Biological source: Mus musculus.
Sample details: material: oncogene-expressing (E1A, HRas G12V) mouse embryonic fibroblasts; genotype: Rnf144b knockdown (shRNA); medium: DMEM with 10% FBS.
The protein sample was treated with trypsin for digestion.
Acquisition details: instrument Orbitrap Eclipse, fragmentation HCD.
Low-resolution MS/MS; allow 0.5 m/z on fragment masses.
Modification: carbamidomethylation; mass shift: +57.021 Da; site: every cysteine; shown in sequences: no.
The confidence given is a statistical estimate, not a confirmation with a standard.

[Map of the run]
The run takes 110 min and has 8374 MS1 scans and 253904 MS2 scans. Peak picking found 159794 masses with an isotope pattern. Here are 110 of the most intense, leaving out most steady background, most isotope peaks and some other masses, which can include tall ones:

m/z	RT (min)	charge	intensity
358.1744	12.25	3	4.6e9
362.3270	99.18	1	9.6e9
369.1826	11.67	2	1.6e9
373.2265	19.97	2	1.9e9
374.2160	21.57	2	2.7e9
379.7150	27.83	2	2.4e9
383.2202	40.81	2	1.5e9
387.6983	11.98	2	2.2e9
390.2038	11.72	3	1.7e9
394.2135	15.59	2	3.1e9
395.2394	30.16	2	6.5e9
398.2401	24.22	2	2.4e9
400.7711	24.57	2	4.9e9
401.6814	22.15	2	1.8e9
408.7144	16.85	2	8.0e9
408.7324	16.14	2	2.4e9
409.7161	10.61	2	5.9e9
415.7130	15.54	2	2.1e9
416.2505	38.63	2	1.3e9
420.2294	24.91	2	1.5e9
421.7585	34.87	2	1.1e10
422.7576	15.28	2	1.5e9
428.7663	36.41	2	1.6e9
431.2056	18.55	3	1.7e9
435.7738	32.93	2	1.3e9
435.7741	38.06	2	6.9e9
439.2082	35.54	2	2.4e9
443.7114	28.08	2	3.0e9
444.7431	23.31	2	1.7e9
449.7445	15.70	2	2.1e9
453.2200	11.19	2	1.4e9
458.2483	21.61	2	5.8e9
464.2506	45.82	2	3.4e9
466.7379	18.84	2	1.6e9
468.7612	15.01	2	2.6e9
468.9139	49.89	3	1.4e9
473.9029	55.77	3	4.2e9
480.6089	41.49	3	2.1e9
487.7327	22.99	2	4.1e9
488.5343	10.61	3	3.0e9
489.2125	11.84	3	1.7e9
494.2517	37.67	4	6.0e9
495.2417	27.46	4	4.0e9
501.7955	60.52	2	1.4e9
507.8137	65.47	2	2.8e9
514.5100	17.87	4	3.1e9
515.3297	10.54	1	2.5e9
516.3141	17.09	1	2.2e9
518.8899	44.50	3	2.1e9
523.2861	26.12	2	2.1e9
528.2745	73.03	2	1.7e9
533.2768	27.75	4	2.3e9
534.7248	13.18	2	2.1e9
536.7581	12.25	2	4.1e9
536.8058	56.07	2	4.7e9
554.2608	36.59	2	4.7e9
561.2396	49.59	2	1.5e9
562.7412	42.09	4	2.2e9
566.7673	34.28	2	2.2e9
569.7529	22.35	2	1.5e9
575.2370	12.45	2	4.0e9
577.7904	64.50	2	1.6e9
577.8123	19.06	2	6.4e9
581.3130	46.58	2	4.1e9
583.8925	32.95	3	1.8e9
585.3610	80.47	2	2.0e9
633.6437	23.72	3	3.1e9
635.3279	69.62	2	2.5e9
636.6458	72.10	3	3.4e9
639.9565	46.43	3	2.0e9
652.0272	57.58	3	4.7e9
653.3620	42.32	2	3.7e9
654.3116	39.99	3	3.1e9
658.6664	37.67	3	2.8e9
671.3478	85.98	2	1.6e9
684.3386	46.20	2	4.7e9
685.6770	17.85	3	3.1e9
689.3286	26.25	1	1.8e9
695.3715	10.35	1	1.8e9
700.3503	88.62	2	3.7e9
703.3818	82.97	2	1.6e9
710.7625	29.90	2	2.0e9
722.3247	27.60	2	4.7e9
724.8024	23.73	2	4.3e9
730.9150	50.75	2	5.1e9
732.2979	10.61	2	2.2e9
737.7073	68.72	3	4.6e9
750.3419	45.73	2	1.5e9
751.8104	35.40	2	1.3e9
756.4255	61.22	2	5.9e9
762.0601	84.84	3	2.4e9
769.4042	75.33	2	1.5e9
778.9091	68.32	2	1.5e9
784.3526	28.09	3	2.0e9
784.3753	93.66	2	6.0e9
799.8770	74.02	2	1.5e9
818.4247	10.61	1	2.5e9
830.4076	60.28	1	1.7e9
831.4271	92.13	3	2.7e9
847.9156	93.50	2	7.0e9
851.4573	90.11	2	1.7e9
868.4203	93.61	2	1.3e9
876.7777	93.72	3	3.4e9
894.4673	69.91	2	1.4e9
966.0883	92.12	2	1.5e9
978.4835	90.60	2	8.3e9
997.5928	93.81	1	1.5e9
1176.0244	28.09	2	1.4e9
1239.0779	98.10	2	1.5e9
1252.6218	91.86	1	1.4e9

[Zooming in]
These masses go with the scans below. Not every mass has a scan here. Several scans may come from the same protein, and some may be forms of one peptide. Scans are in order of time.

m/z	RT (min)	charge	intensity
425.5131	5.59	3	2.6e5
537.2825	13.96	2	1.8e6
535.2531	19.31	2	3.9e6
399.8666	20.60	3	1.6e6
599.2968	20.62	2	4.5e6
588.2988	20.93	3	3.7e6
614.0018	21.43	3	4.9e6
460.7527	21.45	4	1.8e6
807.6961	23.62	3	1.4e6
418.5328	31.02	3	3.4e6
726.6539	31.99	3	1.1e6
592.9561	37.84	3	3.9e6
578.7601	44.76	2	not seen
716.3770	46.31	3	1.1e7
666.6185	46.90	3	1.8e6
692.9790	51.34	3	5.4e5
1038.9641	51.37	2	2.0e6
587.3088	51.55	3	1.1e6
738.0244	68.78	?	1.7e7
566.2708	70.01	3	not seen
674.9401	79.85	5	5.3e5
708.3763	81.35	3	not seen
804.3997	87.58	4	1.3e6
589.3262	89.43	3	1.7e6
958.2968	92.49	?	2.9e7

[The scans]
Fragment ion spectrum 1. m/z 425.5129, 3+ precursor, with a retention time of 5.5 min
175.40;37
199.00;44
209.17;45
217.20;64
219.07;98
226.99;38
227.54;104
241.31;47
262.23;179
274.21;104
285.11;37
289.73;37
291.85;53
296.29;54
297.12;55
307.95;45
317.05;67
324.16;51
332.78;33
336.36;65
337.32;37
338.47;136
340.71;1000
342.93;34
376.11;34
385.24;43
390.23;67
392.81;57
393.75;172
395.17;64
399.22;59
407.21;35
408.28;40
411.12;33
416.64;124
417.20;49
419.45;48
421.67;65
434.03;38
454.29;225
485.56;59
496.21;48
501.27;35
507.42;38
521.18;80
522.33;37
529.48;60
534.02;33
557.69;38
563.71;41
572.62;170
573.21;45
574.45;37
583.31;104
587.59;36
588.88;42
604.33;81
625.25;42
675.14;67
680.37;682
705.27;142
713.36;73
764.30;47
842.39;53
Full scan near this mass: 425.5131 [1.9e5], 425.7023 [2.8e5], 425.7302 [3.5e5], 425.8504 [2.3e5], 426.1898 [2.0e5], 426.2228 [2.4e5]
Interpretation: DAHATEESGDSR, confident, 99%
Assigned peaks:
262.23 y(2)
521.18 y(5)
324.16 b(3)
395.17 b(4)
496.21 b(5)
625.25 b(6)
522.33 y(5) isotope

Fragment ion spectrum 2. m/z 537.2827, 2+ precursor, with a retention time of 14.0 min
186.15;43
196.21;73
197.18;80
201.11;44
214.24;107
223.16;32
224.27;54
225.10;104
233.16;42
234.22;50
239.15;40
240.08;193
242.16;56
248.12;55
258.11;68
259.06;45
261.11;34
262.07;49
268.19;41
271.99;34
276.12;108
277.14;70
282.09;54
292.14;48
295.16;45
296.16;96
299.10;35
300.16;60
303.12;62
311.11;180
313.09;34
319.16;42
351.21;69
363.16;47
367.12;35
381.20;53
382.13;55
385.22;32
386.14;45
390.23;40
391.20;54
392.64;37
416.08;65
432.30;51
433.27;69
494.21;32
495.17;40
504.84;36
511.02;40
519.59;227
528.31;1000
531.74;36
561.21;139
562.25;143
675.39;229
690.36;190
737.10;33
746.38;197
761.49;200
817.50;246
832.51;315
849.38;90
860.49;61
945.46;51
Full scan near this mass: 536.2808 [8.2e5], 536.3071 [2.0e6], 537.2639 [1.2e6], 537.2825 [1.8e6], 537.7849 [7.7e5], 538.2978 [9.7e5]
Interpretation: QQAALENATK, confident, 99%
Assigned peaks:
248.12 y(2)
319.16 y(3)
433.27 y(4)
562.25 y(5)
675.39 y(6)
746.38 y(7)
817.50 y(8)
945.46 y(9)
239.15 b(2)-H2O
240.08 b(2)-NH3
311.11 b(3)-NH3
381.20 b(4)-H2O
382.13 b(4)-NH3
494.21 b(5)-H2O
300.16 a(3)
528.31 prec-H2O 2+

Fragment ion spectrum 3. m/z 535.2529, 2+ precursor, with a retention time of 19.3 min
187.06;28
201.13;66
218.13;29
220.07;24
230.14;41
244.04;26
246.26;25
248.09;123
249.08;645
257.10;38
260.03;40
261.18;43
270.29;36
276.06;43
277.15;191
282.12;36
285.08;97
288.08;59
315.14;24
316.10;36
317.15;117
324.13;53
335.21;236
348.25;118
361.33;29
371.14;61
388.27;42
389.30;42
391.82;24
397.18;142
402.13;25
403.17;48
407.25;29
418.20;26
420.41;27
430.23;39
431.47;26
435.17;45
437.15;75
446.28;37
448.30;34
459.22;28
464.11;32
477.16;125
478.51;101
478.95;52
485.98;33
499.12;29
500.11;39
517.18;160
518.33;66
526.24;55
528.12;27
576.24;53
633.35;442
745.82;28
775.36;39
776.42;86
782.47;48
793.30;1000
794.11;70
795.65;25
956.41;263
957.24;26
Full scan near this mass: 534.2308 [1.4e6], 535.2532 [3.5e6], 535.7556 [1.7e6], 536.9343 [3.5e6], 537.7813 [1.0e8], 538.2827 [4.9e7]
Interpretation: LYCGVESNK, confident, 99%
Assigned peaks:
261.18 y(2)
348.25 y(3)
477.16 y(4)
576.24 y(5)
633.35 y(6)
317.15 y(6) 2+
793.30 y(7)
397.18 y(7) 2+
956.41 y(8)
478.51 y(8) 2+
277.15 b(2)
437.15 b(3)
459.22 y(4)-H2O
775.36 y(7)-H2O
249.08 a(2)
794.11 y(7) isotope
957.24 y(8) isotope

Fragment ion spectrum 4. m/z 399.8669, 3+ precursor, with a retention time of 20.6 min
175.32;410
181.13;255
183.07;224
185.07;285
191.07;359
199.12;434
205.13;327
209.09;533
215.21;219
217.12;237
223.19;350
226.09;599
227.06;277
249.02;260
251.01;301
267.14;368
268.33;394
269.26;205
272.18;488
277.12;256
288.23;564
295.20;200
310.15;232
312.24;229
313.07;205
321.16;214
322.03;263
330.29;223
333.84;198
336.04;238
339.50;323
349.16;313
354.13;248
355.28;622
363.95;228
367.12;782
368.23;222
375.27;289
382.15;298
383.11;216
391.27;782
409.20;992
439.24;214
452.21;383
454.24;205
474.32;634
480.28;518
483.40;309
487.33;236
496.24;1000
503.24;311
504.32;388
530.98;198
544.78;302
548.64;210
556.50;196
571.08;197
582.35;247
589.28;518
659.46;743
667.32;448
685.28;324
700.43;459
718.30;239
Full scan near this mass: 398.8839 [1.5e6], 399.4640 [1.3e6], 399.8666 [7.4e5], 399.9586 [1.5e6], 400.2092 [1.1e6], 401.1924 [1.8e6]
Interpretation: HATGIEDGELR, confident, 99%
Assigned peaks:
288.23 y(2)
474.32 y(4)
589.28 y(5)
295.20 y(5) 2+
718.30 y(6)
530.98 y(10) 2+
209.09 b(2)
310.15 b(3)
367.12 b(4)
480.28 b(5)
391.27 b(8) 2+
382.15 b(8)-H2O 2+
181.13 a(2)
368.23 b(4) isotope

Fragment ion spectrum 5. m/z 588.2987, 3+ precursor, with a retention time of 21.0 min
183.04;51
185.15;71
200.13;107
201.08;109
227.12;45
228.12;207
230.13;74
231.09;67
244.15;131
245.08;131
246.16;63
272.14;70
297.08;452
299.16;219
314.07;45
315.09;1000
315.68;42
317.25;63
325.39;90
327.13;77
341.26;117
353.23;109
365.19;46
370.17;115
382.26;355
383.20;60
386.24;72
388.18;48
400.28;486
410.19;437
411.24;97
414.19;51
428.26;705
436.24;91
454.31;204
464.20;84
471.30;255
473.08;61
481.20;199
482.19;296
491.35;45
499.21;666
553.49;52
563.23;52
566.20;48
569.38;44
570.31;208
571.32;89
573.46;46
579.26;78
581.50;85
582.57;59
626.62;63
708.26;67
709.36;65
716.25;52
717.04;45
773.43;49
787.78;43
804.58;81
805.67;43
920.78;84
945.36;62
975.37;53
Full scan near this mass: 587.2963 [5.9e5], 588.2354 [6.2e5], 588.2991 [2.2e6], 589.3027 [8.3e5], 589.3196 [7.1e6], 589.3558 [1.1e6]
Interpretation: no reliable match

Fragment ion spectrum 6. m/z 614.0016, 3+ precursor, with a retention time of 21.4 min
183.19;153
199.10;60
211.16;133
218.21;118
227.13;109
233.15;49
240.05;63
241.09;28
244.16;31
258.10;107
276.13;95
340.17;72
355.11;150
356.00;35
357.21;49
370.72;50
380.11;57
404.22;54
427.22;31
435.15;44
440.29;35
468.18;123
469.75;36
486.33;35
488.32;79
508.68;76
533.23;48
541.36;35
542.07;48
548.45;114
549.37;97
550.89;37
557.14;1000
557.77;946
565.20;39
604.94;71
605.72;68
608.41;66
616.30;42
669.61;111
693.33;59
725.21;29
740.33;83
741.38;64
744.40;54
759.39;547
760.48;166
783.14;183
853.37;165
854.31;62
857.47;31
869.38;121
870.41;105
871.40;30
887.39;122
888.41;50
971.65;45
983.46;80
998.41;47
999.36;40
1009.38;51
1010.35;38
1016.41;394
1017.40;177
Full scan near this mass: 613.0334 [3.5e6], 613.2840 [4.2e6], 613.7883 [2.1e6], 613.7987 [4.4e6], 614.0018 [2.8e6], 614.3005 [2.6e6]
Interpretation: RIVTAAGAENIQKPDEK, confident, 99%
Assigned peaks:
276.13 y(2)
488.32 y(4)
616.30 y(5)
744.40 y(6)
857.47 y(7)
971.65 y(8)
486.33 y(8) 2+
550.89 y(9) 2+
541.36 b(5)
669.61 b(7)
740.33 b(8)
370.72 b(8) 2+
869.38 b(9)
983.46 b(10)
783.14 b(15) 2+
258.10 y(2)-H2O

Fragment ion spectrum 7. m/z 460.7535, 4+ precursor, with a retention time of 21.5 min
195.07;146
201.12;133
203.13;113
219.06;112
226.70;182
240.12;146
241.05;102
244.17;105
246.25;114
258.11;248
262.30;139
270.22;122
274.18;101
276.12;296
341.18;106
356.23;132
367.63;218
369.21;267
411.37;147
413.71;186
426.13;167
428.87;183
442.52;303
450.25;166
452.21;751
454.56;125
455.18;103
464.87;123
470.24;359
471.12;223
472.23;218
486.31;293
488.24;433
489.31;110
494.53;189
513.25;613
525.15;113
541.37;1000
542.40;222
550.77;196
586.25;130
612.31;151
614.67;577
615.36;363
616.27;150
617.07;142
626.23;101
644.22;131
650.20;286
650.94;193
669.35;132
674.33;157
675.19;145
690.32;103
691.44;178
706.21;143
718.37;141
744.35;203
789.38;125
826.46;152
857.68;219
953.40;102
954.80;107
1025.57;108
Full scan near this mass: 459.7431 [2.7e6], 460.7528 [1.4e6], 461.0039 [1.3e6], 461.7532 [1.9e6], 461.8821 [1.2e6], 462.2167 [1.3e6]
Same neutral mass as scan 6, at another charge and at about the same time. The peaks in common include scan 6's b(5), b(7), y(2), y(4), y(5), y(6), y(8) 2+ and y(9) 2+.
Interpretation: RIVTAAGAENIQKPDEK, confident, 99%
Assigned peaks:
276.12 y(2)
488.24 y(4)
616.27 y(5)
744.35 y(6)
486.31 y(8) 2+
550.77 y(9) 2+
586.25 y(10) 2+
614.67 y(11) 2+
270.22 b(2)
369.21 b(3)
470.24 b(4)
541.37 b(5)
612.31 b(6)
669.35 b(7)
258.11 y(2)-H2O
489.31 y(4) isotope
542.40 b(5) isotope

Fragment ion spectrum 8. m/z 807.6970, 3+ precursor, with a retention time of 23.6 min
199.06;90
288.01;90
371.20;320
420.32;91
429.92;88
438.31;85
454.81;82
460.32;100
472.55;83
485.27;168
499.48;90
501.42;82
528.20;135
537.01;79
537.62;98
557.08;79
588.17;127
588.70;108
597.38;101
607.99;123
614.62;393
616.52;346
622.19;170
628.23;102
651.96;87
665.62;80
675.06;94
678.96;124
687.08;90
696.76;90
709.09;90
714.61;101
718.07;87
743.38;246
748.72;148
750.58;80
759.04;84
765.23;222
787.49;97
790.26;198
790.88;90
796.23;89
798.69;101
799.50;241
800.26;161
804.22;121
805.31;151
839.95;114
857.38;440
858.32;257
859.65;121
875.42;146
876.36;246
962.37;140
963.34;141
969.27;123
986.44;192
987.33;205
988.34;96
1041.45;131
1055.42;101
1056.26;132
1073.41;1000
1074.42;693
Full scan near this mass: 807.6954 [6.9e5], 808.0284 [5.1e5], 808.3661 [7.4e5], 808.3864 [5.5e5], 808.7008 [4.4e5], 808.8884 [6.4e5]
Interpretation: SREQSSEASETGVSENEENPVR, confident, 99%
Assigned peaks:
371.20 y(3)
485.27 y(4)
743.38 y(6)
857.38 y(7)
986.44 y(8)
1073.41 y(9)
588.17 b(5)
875.42 b(8)
438.31 b(8) 2+
962.37 b(9)
675.06 b(13) 2+
839.95 b(16) 2+
1055.42 y(9)-H2O
616.52 b(12)-H2O 2+

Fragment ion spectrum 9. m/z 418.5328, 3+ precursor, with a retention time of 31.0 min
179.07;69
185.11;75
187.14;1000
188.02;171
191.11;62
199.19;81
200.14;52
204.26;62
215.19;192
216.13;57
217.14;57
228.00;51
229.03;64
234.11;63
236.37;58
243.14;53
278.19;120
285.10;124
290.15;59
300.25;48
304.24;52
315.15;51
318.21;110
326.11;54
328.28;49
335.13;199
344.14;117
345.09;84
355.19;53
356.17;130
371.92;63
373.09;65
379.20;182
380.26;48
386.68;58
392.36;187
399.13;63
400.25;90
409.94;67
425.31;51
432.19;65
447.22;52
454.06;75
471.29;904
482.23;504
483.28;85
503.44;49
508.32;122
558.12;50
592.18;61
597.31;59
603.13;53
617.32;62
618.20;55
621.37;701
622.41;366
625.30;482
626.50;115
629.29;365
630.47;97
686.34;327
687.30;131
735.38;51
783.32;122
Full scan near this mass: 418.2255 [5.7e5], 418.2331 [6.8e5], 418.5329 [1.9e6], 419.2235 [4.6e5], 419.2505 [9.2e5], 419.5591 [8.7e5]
Interpretation: RQADPGFFCR, confident, 99%
Assigned peaks:
335.13 y(2)
482.23 y(3)
629.29 y(4)
686.34 y(5)
344.14 y(5) 2+
783.32 y(6)
392.36 y(6) 2+
356.17 b(3)
471.29 b(4)
625.30 b(6)
386.68 b(7) 2+
318.21 y(2)-NH3
328.28 a(3)
285.10 b(2) or b(5) 2+
483.28 y(3) isotope
630.47 y(4) isotope
687.30 y(5) isotope

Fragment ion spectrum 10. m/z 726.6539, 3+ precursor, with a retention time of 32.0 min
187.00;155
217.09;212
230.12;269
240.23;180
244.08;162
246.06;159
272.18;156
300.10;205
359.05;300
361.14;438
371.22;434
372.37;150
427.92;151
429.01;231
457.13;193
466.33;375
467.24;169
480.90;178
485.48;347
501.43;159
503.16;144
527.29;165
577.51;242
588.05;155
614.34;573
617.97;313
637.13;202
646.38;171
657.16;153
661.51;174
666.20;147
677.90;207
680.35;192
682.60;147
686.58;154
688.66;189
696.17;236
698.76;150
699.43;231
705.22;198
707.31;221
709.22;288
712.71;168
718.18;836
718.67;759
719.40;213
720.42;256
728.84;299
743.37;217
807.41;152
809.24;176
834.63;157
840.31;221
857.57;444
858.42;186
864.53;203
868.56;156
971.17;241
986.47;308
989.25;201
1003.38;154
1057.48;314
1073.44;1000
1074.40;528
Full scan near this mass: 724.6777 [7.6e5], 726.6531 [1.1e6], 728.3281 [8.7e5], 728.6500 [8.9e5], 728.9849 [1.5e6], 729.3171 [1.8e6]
Against scan 8, this peptide measures about 243.13 Da lighter. The peaks in common include that scan's y(3), y(4), y(6), y(7), y(8) and y(9). Moved by the same mass, divided by the ion's charge: scan 8's b(16) 2+ to 718.18 (b(14) 2+ here).
Interpretation: EQSSEASETGVSENEENPVR, confident, 99%
Assigned peaks:
371.22 y(3)
485.48 y(4)
614.34 y(5)
743.37 y(6)
857.57 y(7)
986.47 y(8)
1073.44 y(9)
661.51 b(13) 2+
718.18 b(14) 2+
230.12 a(2)
372.37 y(3) isotope
858.42 y(7) isotope
1074.40 y(9) isotope

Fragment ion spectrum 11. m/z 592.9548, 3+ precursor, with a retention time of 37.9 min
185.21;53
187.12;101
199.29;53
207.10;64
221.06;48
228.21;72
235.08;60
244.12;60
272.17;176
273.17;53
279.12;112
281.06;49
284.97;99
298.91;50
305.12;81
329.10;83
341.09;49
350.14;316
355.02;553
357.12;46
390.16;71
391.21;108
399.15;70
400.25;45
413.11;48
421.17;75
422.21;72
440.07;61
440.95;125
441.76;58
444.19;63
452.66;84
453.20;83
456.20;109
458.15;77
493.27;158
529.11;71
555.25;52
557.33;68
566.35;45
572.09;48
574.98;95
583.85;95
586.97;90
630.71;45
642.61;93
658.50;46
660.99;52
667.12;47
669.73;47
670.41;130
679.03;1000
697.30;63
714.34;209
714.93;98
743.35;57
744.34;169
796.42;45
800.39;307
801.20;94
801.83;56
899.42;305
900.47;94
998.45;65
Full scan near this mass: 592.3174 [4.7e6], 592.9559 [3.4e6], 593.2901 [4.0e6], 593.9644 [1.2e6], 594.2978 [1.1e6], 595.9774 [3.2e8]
Interpretation: DAYAPSSSVVGTSVGSHR, confident, 99%
Assigned peaks:
399.15 y(3)
456.20 y(4)
555.25 y(5)
743.35 y(7)
800.39 y(8)
899.42 y(9)
998.45 y(10)
679.03 y(14) 2+
453.20 y(14) 3+
714.34 y(15) 2+
187.12 b(2)
350.14 b(3)
421.17 b(4)
801.83 b(17) 2+
801.20 y(8) isotope
900.47 y(9) isotope

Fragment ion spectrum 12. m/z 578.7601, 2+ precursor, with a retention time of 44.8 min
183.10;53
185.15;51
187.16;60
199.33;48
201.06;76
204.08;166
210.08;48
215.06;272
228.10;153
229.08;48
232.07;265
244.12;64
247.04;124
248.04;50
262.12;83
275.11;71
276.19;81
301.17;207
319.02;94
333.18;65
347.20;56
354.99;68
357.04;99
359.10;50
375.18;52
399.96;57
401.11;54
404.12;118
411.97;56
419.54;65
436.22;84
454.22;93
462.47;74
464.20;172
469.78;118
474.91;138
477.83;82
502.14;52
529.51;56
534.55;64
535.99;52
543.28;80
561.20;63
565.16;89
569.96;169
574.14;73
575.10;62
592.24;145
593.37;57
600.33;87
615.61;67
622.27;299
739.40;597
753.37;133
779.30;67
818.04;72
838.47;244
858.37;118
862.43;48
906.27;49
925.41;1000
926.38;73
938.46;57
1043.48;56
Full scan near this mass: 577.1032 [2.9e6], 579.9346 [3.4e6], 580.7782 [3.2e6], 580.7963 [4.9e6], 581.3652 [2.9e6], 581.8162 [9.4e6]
Interpretation: ACSVFQMADK, confident, 99%
Assigned peaks:
262.12 y(2)
333.18 y(3)
464.20 y(4)
592.24 y(5)
739.40 y(6)
838.47 y(7)
925.41 y(8)
543.28 y(9) 2+
232.07 b(2)
319.02 b(3)
565.16 b(5)
244.12 y(2)-H2O
454.22 y(8)-H2O 2+
215.06 b(2)-NH3
301.17 b(3)-H2O
204.08 a(2)
569.96 prec-H2O 2+
593.37 y(5) isotope
926.38 y(8) isotope

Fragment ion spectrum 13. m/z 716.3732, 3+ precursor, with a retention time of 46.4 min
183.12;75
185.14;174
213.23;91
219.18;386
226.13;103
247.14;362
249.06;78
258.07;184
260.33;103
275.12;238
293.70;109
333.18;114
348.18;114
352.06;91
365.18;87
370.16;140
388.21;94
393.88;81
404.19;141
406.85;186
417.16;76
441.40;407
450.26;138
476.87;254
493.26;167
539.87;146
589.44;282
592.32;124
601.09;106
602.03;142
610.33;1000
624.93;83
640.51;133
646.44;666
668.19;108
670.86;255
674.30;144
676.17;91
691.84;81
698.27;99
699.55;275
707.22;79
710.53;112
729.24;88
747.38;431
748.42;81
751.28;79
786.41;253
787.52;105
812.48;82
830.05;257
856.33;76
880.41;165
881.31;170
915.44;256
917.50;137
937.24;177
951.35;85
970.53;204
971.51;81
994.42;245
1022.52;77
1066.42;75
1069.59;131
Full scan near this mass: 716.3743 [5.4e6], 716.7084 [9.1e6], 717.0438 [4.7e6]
Interpretation: HHITPLLSAVYEGHVSCVK, confident, 99%
Assigned peaks:
493.26 y(4)
592.32 y(5)
729.24 y(6)
365.18 y(6) 2+
786.41 y(7)
915.44 y(8)
539.87 y(9) 2+
589.44 y(10) 2+
624.93 y(11) 2+
417.16 y(11) 3+
830.05 y(15) 2+
880.41 y(16) 2+
937.24 y(17) 2+
275.12 b(2)
388.21 b(3)
293.70 b(5) 2+
699.55 b(6)
812.48 b(7)
406.85 b(7) 2+
450.26 b(8) 2+
970.53 b(9)
1069.59 b(10)
370.16 b(3)-H2O
476.87 b(9)-H2O 2+
247.14 a(2)
787.52 y(7) isotope
971.51 b(9) isotope

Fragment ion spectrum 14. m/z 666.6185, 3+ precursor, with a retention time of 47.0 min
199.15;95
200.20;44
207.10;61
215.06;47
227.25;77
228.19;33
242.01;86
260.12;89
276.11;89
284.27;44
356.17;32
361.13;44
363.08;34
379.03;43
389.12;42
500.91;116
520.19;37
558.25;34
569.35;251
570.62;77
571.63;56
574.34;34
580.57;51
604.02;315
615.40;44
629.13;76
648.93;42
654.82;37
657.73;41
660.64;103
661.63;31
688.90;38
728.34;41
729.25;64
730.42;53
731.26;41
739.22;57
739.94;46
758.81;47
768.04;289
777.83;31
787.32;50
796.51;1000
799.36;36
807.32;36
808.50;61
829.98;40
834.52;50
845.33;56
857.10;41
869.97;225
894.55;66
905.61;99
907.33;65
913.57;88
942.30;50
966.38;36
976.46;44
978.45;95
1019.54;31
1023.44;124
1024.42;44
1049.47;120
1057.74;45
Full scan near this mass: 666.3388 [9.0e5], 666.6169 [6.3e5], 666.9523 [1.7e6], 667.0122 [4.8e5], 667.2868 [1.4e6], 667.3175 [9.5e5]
Interpretation: N[Deamidated]GSFGGTFNDCRDPAPER, probable, 90%
Assigned peaks:
569.35 y(5)
500.91 y(8) 2+
558.25 y(9) 2+
615.40 y(10) 2+
688.90 y(11) 2+
768.04 y(13) 2+
796.51 y(14) 2+
869.97 y(15) 2+
913.57 y(16) 2+
260.12 b(3)
657.73 b(12) 2+
799.36 b(15) 2+
242.01 b(3)-H2O
389.12 b(4)-H2O
660.64 prec-H2O 3+

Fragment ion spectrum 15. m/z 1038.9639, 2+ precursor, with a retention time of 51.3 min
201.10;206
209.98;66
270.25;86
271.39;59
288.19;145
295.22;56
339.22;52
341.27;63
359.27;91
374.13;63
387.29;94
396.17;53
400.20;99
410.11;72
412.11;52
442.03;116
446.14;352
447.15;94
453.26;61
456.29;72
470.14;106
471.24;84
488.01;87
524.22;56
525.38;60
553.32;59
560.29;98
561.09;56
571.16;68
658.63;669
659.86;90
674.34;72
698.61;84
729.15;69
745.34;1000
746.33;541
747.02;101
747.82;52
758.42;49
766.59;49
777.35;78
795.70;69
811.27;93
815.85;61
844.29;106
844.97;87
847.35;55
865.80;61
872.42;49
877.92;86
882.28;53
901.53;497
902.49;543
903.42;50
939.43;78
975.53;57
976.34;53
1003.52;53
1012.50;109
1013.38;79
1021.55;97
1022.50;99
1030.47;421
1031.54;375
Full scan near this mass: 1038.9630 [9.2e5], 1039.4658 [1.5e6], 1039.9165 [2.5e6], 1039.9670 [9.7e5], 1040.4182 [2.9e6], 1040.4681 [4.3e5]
Interpretation: SIEGTADDEEEGVSPDSAIR, confident, 99%
Assigned peaks:
288.19 y(2)
359.27 y(3)
446.14 y(4)
658.63 y(6)
745.34 y(7)
844.29 y(8)
901.53 y(9)
1030.47 y(10)
201.10 b(2)
387.29 b(4)
488.01 b(5)
674.34 b(7)
270.25 y(2)-H2O
341.27 y(3)-H2O
1012.50 y(10)-H2O
470.14 b(5)-H2O
447.15 y(4) isotope
746.33 y(7) isotope

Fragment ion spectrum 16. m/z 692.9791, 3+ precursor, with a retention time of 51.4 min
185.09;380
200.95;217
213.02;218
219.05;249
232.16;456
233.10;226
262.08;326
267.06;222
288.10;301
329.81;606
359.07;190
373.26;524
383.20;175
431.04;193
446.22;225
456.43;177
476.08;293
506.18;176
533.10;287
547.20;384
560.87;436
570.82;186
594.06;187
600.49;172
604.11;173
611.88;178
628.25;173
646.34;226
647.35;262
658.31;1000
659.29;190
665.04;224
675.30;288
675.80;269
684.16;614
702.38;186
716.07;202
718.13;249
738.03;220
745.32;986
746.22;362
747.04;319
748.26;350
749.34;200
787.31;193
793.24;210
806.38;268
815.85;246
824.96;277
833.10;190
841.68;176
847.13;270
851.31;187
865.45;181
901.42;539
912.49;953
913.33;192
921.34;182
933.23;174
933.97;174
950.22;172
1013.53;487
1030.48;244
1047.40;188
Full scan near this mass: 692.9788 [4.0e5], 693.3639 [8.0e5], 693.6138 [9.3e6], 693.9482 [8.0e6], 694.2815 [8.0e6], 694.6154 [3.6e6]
The same neutral mass as scan 15, in a different charge state and at about the same time. Recurring here: that scan's y(2), y(3), y(4), y(6), y(7), y(9) and y(10).
Interpretation: SIEGTADDEEEGVSPDSAIR, confident, 99%
Assigned peaks:
288.10 y(2)
359.07 y(3)
446.22 y(4)
658.31 y(6)
329.81 y(6) 2+
745.32 y(7)
373.26 y(7) 2+
901.42 y(9)
1030.48 y(10)
702.38 y(13) 2+
1047.40 b(10)
659.29 y(6) isotope
746.22 y(7) isotope

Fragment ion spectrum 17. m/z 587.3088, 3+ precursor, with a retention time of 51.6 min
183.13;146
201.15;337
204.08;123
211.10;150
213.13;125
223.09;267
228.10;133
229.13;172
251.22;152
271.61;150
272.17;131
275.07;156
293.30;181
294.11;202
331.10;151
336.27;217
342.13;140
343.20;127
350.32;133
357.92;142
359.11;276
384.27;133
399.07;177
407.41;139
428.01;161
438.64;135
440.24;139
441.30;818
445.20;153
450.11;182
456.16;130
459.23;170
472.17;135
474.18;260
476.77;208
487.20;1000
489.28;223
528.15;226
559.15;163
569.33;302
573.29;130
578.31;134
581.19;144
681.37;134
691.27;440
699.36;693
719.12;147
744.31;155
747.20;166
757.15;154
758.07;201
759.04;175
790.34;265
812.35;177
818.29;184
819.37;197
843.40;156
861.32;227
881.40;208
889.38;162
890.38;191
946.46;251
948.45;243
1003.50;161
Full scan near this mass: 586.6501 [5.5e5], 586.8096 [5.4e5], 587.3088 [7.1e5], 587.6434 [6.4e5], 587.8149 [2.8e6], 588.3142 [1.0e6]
Against scan 13, this peptide measures about 387.19 Da lighter. Shared peaks include that scan's b(2) and b(6). Moved by the same mass: that scan's y(6) to 342.13 (y(3) here), y(7) to 399.07 (y(4) here), y(8) to 528.15 (y(5) here).
Interpretation: HHITPLLSAVYEGHVS, confident, 99%
Assigned peaks:
342.13 y(3)
399.07 y(4)
528.15 y(5)
691.27 y(6)
790.34 y(7)
861.32 y(8)
948.45 y(9)
275.07 b(2)
489.28 b(4)
699.36 b(6)
350.32 b(6) 2+
441.30 b(8)-H2O 2+
681.37 b(12) 2+ or b(6)-H2O
812.35 b(7) or y(15) 2+

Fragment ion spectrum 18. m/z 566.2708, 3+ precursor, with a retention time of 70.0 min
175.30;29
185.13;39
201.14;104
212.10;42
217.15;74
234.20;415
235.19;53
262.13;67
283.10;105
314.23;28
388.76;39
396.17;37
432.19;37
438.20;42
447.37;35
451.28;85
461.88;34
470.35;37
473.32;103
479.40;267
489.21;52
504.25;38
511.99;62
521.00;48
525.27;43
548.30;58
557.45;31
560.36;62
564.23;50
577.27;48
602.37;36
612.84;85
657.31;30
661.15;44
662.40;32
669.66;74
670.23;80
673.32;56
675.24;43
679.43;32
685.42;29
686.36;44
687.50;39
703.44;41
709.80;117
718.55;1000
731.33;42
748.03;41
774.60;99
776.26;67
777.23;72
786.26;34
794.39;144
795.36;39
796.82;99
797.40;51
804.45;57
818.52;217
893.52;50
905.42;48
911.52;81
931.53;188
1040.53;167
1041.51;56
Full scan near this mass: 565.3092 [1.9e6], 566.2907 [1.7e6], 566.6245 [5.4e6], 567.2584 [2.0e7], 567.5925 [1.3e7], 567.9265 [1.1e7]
Interpretation: GQSQSGGHGPGGGKKDDK, confident, 99%
Assigned peaks:
262.13 y(2)
804.45 y(8)
451.28 y(9) 2+
548.30 y(11) 2+
201.14 b(4) 2+
602.37 b(7)
893.52 b(10)
447.37 b(10) 2+
504.25 b(12) 2+
718.55 b(16) 2+
479.40 b(16) 3+ or y(10) 2+
709.80 b(16)-NH3 2+ or b(16)-H2O 2+

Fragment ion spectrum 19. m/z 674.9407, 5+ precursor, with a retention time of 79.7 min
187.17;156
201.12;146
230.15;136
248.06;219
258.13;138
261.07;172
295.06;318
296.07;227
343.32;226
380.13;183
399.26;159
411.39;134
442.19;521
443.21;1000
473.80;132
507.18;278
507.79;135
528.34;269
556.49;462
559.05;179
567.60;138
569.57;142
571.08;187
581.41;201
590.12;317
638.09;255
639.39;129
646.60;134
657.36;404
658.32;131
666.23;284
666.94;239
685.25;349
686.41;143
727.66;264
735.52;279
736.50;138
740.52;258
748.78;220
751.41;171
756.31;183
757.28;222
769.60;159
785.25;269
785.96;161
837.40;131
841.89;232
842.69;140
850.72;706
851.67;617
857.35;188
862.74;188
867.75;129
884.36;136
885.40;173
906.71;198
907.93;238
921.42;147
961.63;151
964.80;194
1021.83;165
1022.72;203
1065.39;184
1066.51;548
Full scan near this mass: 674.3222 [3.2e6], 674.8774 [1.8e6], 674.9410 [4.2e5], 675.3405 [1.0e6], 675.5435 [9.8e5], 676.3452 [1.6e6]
Interpretation: RWVNEAQEAASSDNIMVQYHALGLLYHVR, confident, 99%
Assigned peaks:
411.39 y(3)
857.35 y(7)
590.12 y(10) 2+
735.52 y(12) 2+
850.72 y(14) 2+
567.60 y(14) 3+
1021.83 y(17) 2+
1065.39 y(18) 2+
442.19 b(3)
685.25 b(5)
756.31 b(6)
884.36 b(7)
443.21 b(7) 2+
343.32 b(2) or b(5) 2+
556.49 b(4) or y(4)-H2O
1066.51 b(28) 3+ or b(9)-H2O
686.41 b(5) isotope

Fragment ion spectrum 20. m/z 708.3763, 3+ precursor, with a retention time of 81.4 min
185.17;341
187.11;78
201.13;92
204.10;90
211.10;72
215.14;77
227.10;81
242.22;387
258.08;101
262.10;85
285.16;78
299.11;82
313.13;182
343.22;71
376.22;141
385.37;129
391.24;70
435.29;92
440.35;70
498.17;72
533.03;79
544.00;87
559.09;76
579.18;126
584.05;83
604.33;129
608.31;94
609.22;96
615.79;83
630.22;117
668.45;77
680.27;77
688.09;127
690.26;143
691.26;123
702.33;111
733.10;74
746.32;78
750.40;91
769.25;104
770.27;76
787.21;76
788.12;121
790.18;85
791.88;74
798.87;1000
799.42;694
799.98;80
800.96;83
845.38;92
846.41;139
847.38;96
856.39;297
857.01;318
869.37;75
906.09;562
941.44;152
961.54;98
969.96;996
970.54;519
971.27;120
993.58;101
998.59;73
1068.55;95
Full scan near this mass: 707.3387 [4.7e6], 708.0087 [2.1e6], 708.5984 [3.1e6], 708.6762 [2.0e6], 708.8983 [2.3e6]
Interpretation: ALGAVDPQLQHFIEVETQK, confident, 99%
Assigned peaks:
376.22 y(3)
604.33 y(5)
846.41 y(7)
750.40 y(12) 2+
798.87 y(13) 2+
533.03 y(13) 3+
856.39 y(14) 2+
906.09 y(15) 2+
941.44 y(16) 2+
969.96 y(17) 2+
185.17 b(2)
242.22 b(3)
313.13 b(4)
800.96 b(15)-H2O 2+
285.16 a(4)
993.58 b(10) or y(8)
702.33 prec-H2O 3+
847.38 y(7) isotope

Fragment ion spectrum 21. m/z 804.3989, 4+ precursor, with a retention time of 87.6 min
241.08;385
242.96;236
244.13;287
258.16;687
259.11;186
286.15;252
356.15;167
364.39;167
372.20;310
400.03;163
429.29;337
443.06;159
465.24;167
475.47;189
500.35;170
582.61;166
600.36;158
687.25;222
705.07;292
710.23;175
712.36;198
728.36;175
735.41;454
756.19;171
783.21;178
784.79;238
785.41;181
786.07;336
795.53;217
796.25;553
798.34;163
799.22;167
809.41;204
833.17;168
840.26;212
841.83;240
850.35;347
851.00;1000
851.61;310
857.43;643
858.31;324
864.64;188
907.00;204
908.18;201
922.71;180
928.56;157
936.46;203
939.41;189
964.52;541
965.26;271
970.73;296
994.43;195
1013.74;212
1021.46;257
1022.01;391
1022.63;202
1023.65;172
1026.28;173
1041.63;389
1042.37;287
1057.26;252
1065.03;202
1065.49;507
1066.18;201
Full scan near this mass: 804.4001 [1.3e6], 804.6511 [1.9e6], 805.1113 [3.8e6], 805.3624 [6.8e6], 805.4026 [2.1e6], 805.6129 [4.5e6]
Relative to scan 19, the neutral mass is about 156.10 Da lighter. Recurring here: scan 19's y(12) 2+, y(14) 2+, y(17) 2+ and y(18) 2+. Shifted by that mass: scan 19's b(3) to 286.15 (b(2) here), b(6) to 600.36 (b(5) here), b(7) to 728.36 (b(6) here).
Interpretation: WVNEAQEAASSDNIMVQYHALGLLYHVR, confident, 99%
Assigned peaks:
970.73 y(8)
1041.63 y(9)
735.41 y(12) 2+
850.35 y(14) 2+
907.00 y(15) 2+
964.52 y(16) 2+
1022.01 y(17) 2+
1065.49 y(18) 2+
286.15 b(2)
600.36 b(5)
728.36 b(6)
258.16 a(2)
372.20 a(3)
429.29 y(7) 2+ or b(7) 2+
857.43 b(7) or y(7)
928.56 b(17)-H2O 2+ or b(8)

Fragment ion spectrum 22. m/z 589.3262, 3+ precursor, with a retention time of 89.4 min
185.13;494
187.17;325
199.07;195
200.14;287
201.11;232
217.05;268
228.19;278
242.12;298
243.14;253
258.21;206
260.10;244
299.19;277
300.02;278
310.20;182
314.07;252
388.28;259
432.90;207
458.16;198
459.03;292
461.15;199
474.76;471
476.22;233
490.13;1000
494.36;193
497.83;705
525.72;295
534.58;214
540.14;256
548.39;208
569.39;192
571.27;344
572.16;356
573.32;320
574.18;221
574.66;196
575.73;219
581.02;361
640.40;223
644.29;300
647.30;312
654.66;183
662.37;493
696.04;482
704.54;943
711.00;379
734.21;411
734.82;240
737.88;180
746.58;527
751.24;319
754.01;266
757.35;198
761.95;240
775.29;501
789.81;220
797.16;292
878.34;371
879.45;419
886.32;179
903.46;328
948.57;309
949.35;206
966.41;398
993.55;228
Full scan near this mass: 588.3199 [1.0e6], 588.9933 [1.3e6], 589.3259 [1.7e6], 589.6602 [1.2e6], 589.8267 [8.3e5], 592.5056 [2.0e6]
Interpretation: RAFDRFGVITEVDIK, probable, 90%
Assigned peaks:
704.54 y(6)
228.19 b(2)
647.30 b(11) 2+
754.01 b(13) 2+

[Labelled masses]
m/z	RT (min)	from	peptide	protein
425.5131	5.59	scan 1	DAHATEESGDSR	Tp53
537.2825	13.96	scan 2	QQAALENATK	Exosc10
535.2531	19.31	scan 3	LYCGVESNK	Exosc10
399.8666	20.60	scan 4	HATGIEDGELR	Cul4b
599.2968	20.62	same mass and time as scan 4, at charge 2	HATGIEDGELR	Cul4b
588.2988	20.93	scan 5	unknown	-
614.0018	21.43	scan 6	RIVTAAGAENIQKPDEK	Pds5a
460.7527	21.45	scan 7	RIVTAAGAENIQKPDEK	Pds5a
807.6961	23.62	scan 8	SREQSSEASETGVSENEENPVR	Pds5a
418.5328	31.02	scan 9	RQADPGFFCR	Pmvk
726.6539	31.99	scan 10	EQSSEASETGVSENEENPVR	Pds5a
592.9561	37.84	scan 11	DAYAPSSSVVGTSVGSHR	Rbm15
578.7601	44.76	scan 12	ACSVFQMADK	Rigi
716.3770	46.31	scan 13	HHITPLLSAVYEGHVSCVK	Mtpn
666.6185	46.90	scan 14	N[Deamidated]GSFGGTFNDCRDPAPER	Akap8
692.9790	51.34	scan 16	SIEGTADDEEEGVSPDSAIR	Pds5a
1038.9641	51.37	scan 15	SIEGTADDEEEGVSPDSAIR	Pds5a
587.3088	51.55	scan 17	HHITPLLSAVYEGHVS	Mtpn
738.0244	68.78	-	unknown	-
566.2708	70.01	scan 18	GQSQSGGHGPGGGKKDDK	Psmc1
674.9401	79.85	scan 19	RWVNEAQEAASSDNIMVQYHALGLLYHVR	Copg1
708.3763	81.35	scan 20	ALGAVDPQLQHFIEVETQK	Timm8a1
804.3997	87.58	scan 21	WVNEAQEAASSDNIMVQYHALGLLYHVR	Copg1
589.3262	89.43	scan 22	RAFDRFGVITEVDIK	Rbm15
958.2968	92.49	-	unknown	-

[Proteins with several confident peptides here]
- Scans 2 and 3: 2 peptides of Exosome complex component 10 (Exosc10, P56960). These scans cover residues 409-417 and 771-780 of its 887 residues.
- Scans 6, 7, 8, 10, 15 and 16: 4 peptides of Sister chromatid cohesion protein PDS5 homolog A (Pds5a, Q6A026). These scans cover residues 637-656, 1181-1202 and 1238-1254 of its 1332 residues.
- Scans 11 and 22: 2 peptides of RNA-binding protein 15 (Rbm15, Q0VBL3). These scans cover residues 263-280 and 391-405 of its 962 residues.
- Scans 13 and 17: 2 peptides of Myotrophin (Mtpn, P62774). These scans cover residues 67-85 of its 118 residues.
- Scans 19 and 21: 2 peptides of Coatomer subunit gamma-1 (Copg1, Q9QZE5). These scans cover residues 176-204 of its 874 residues.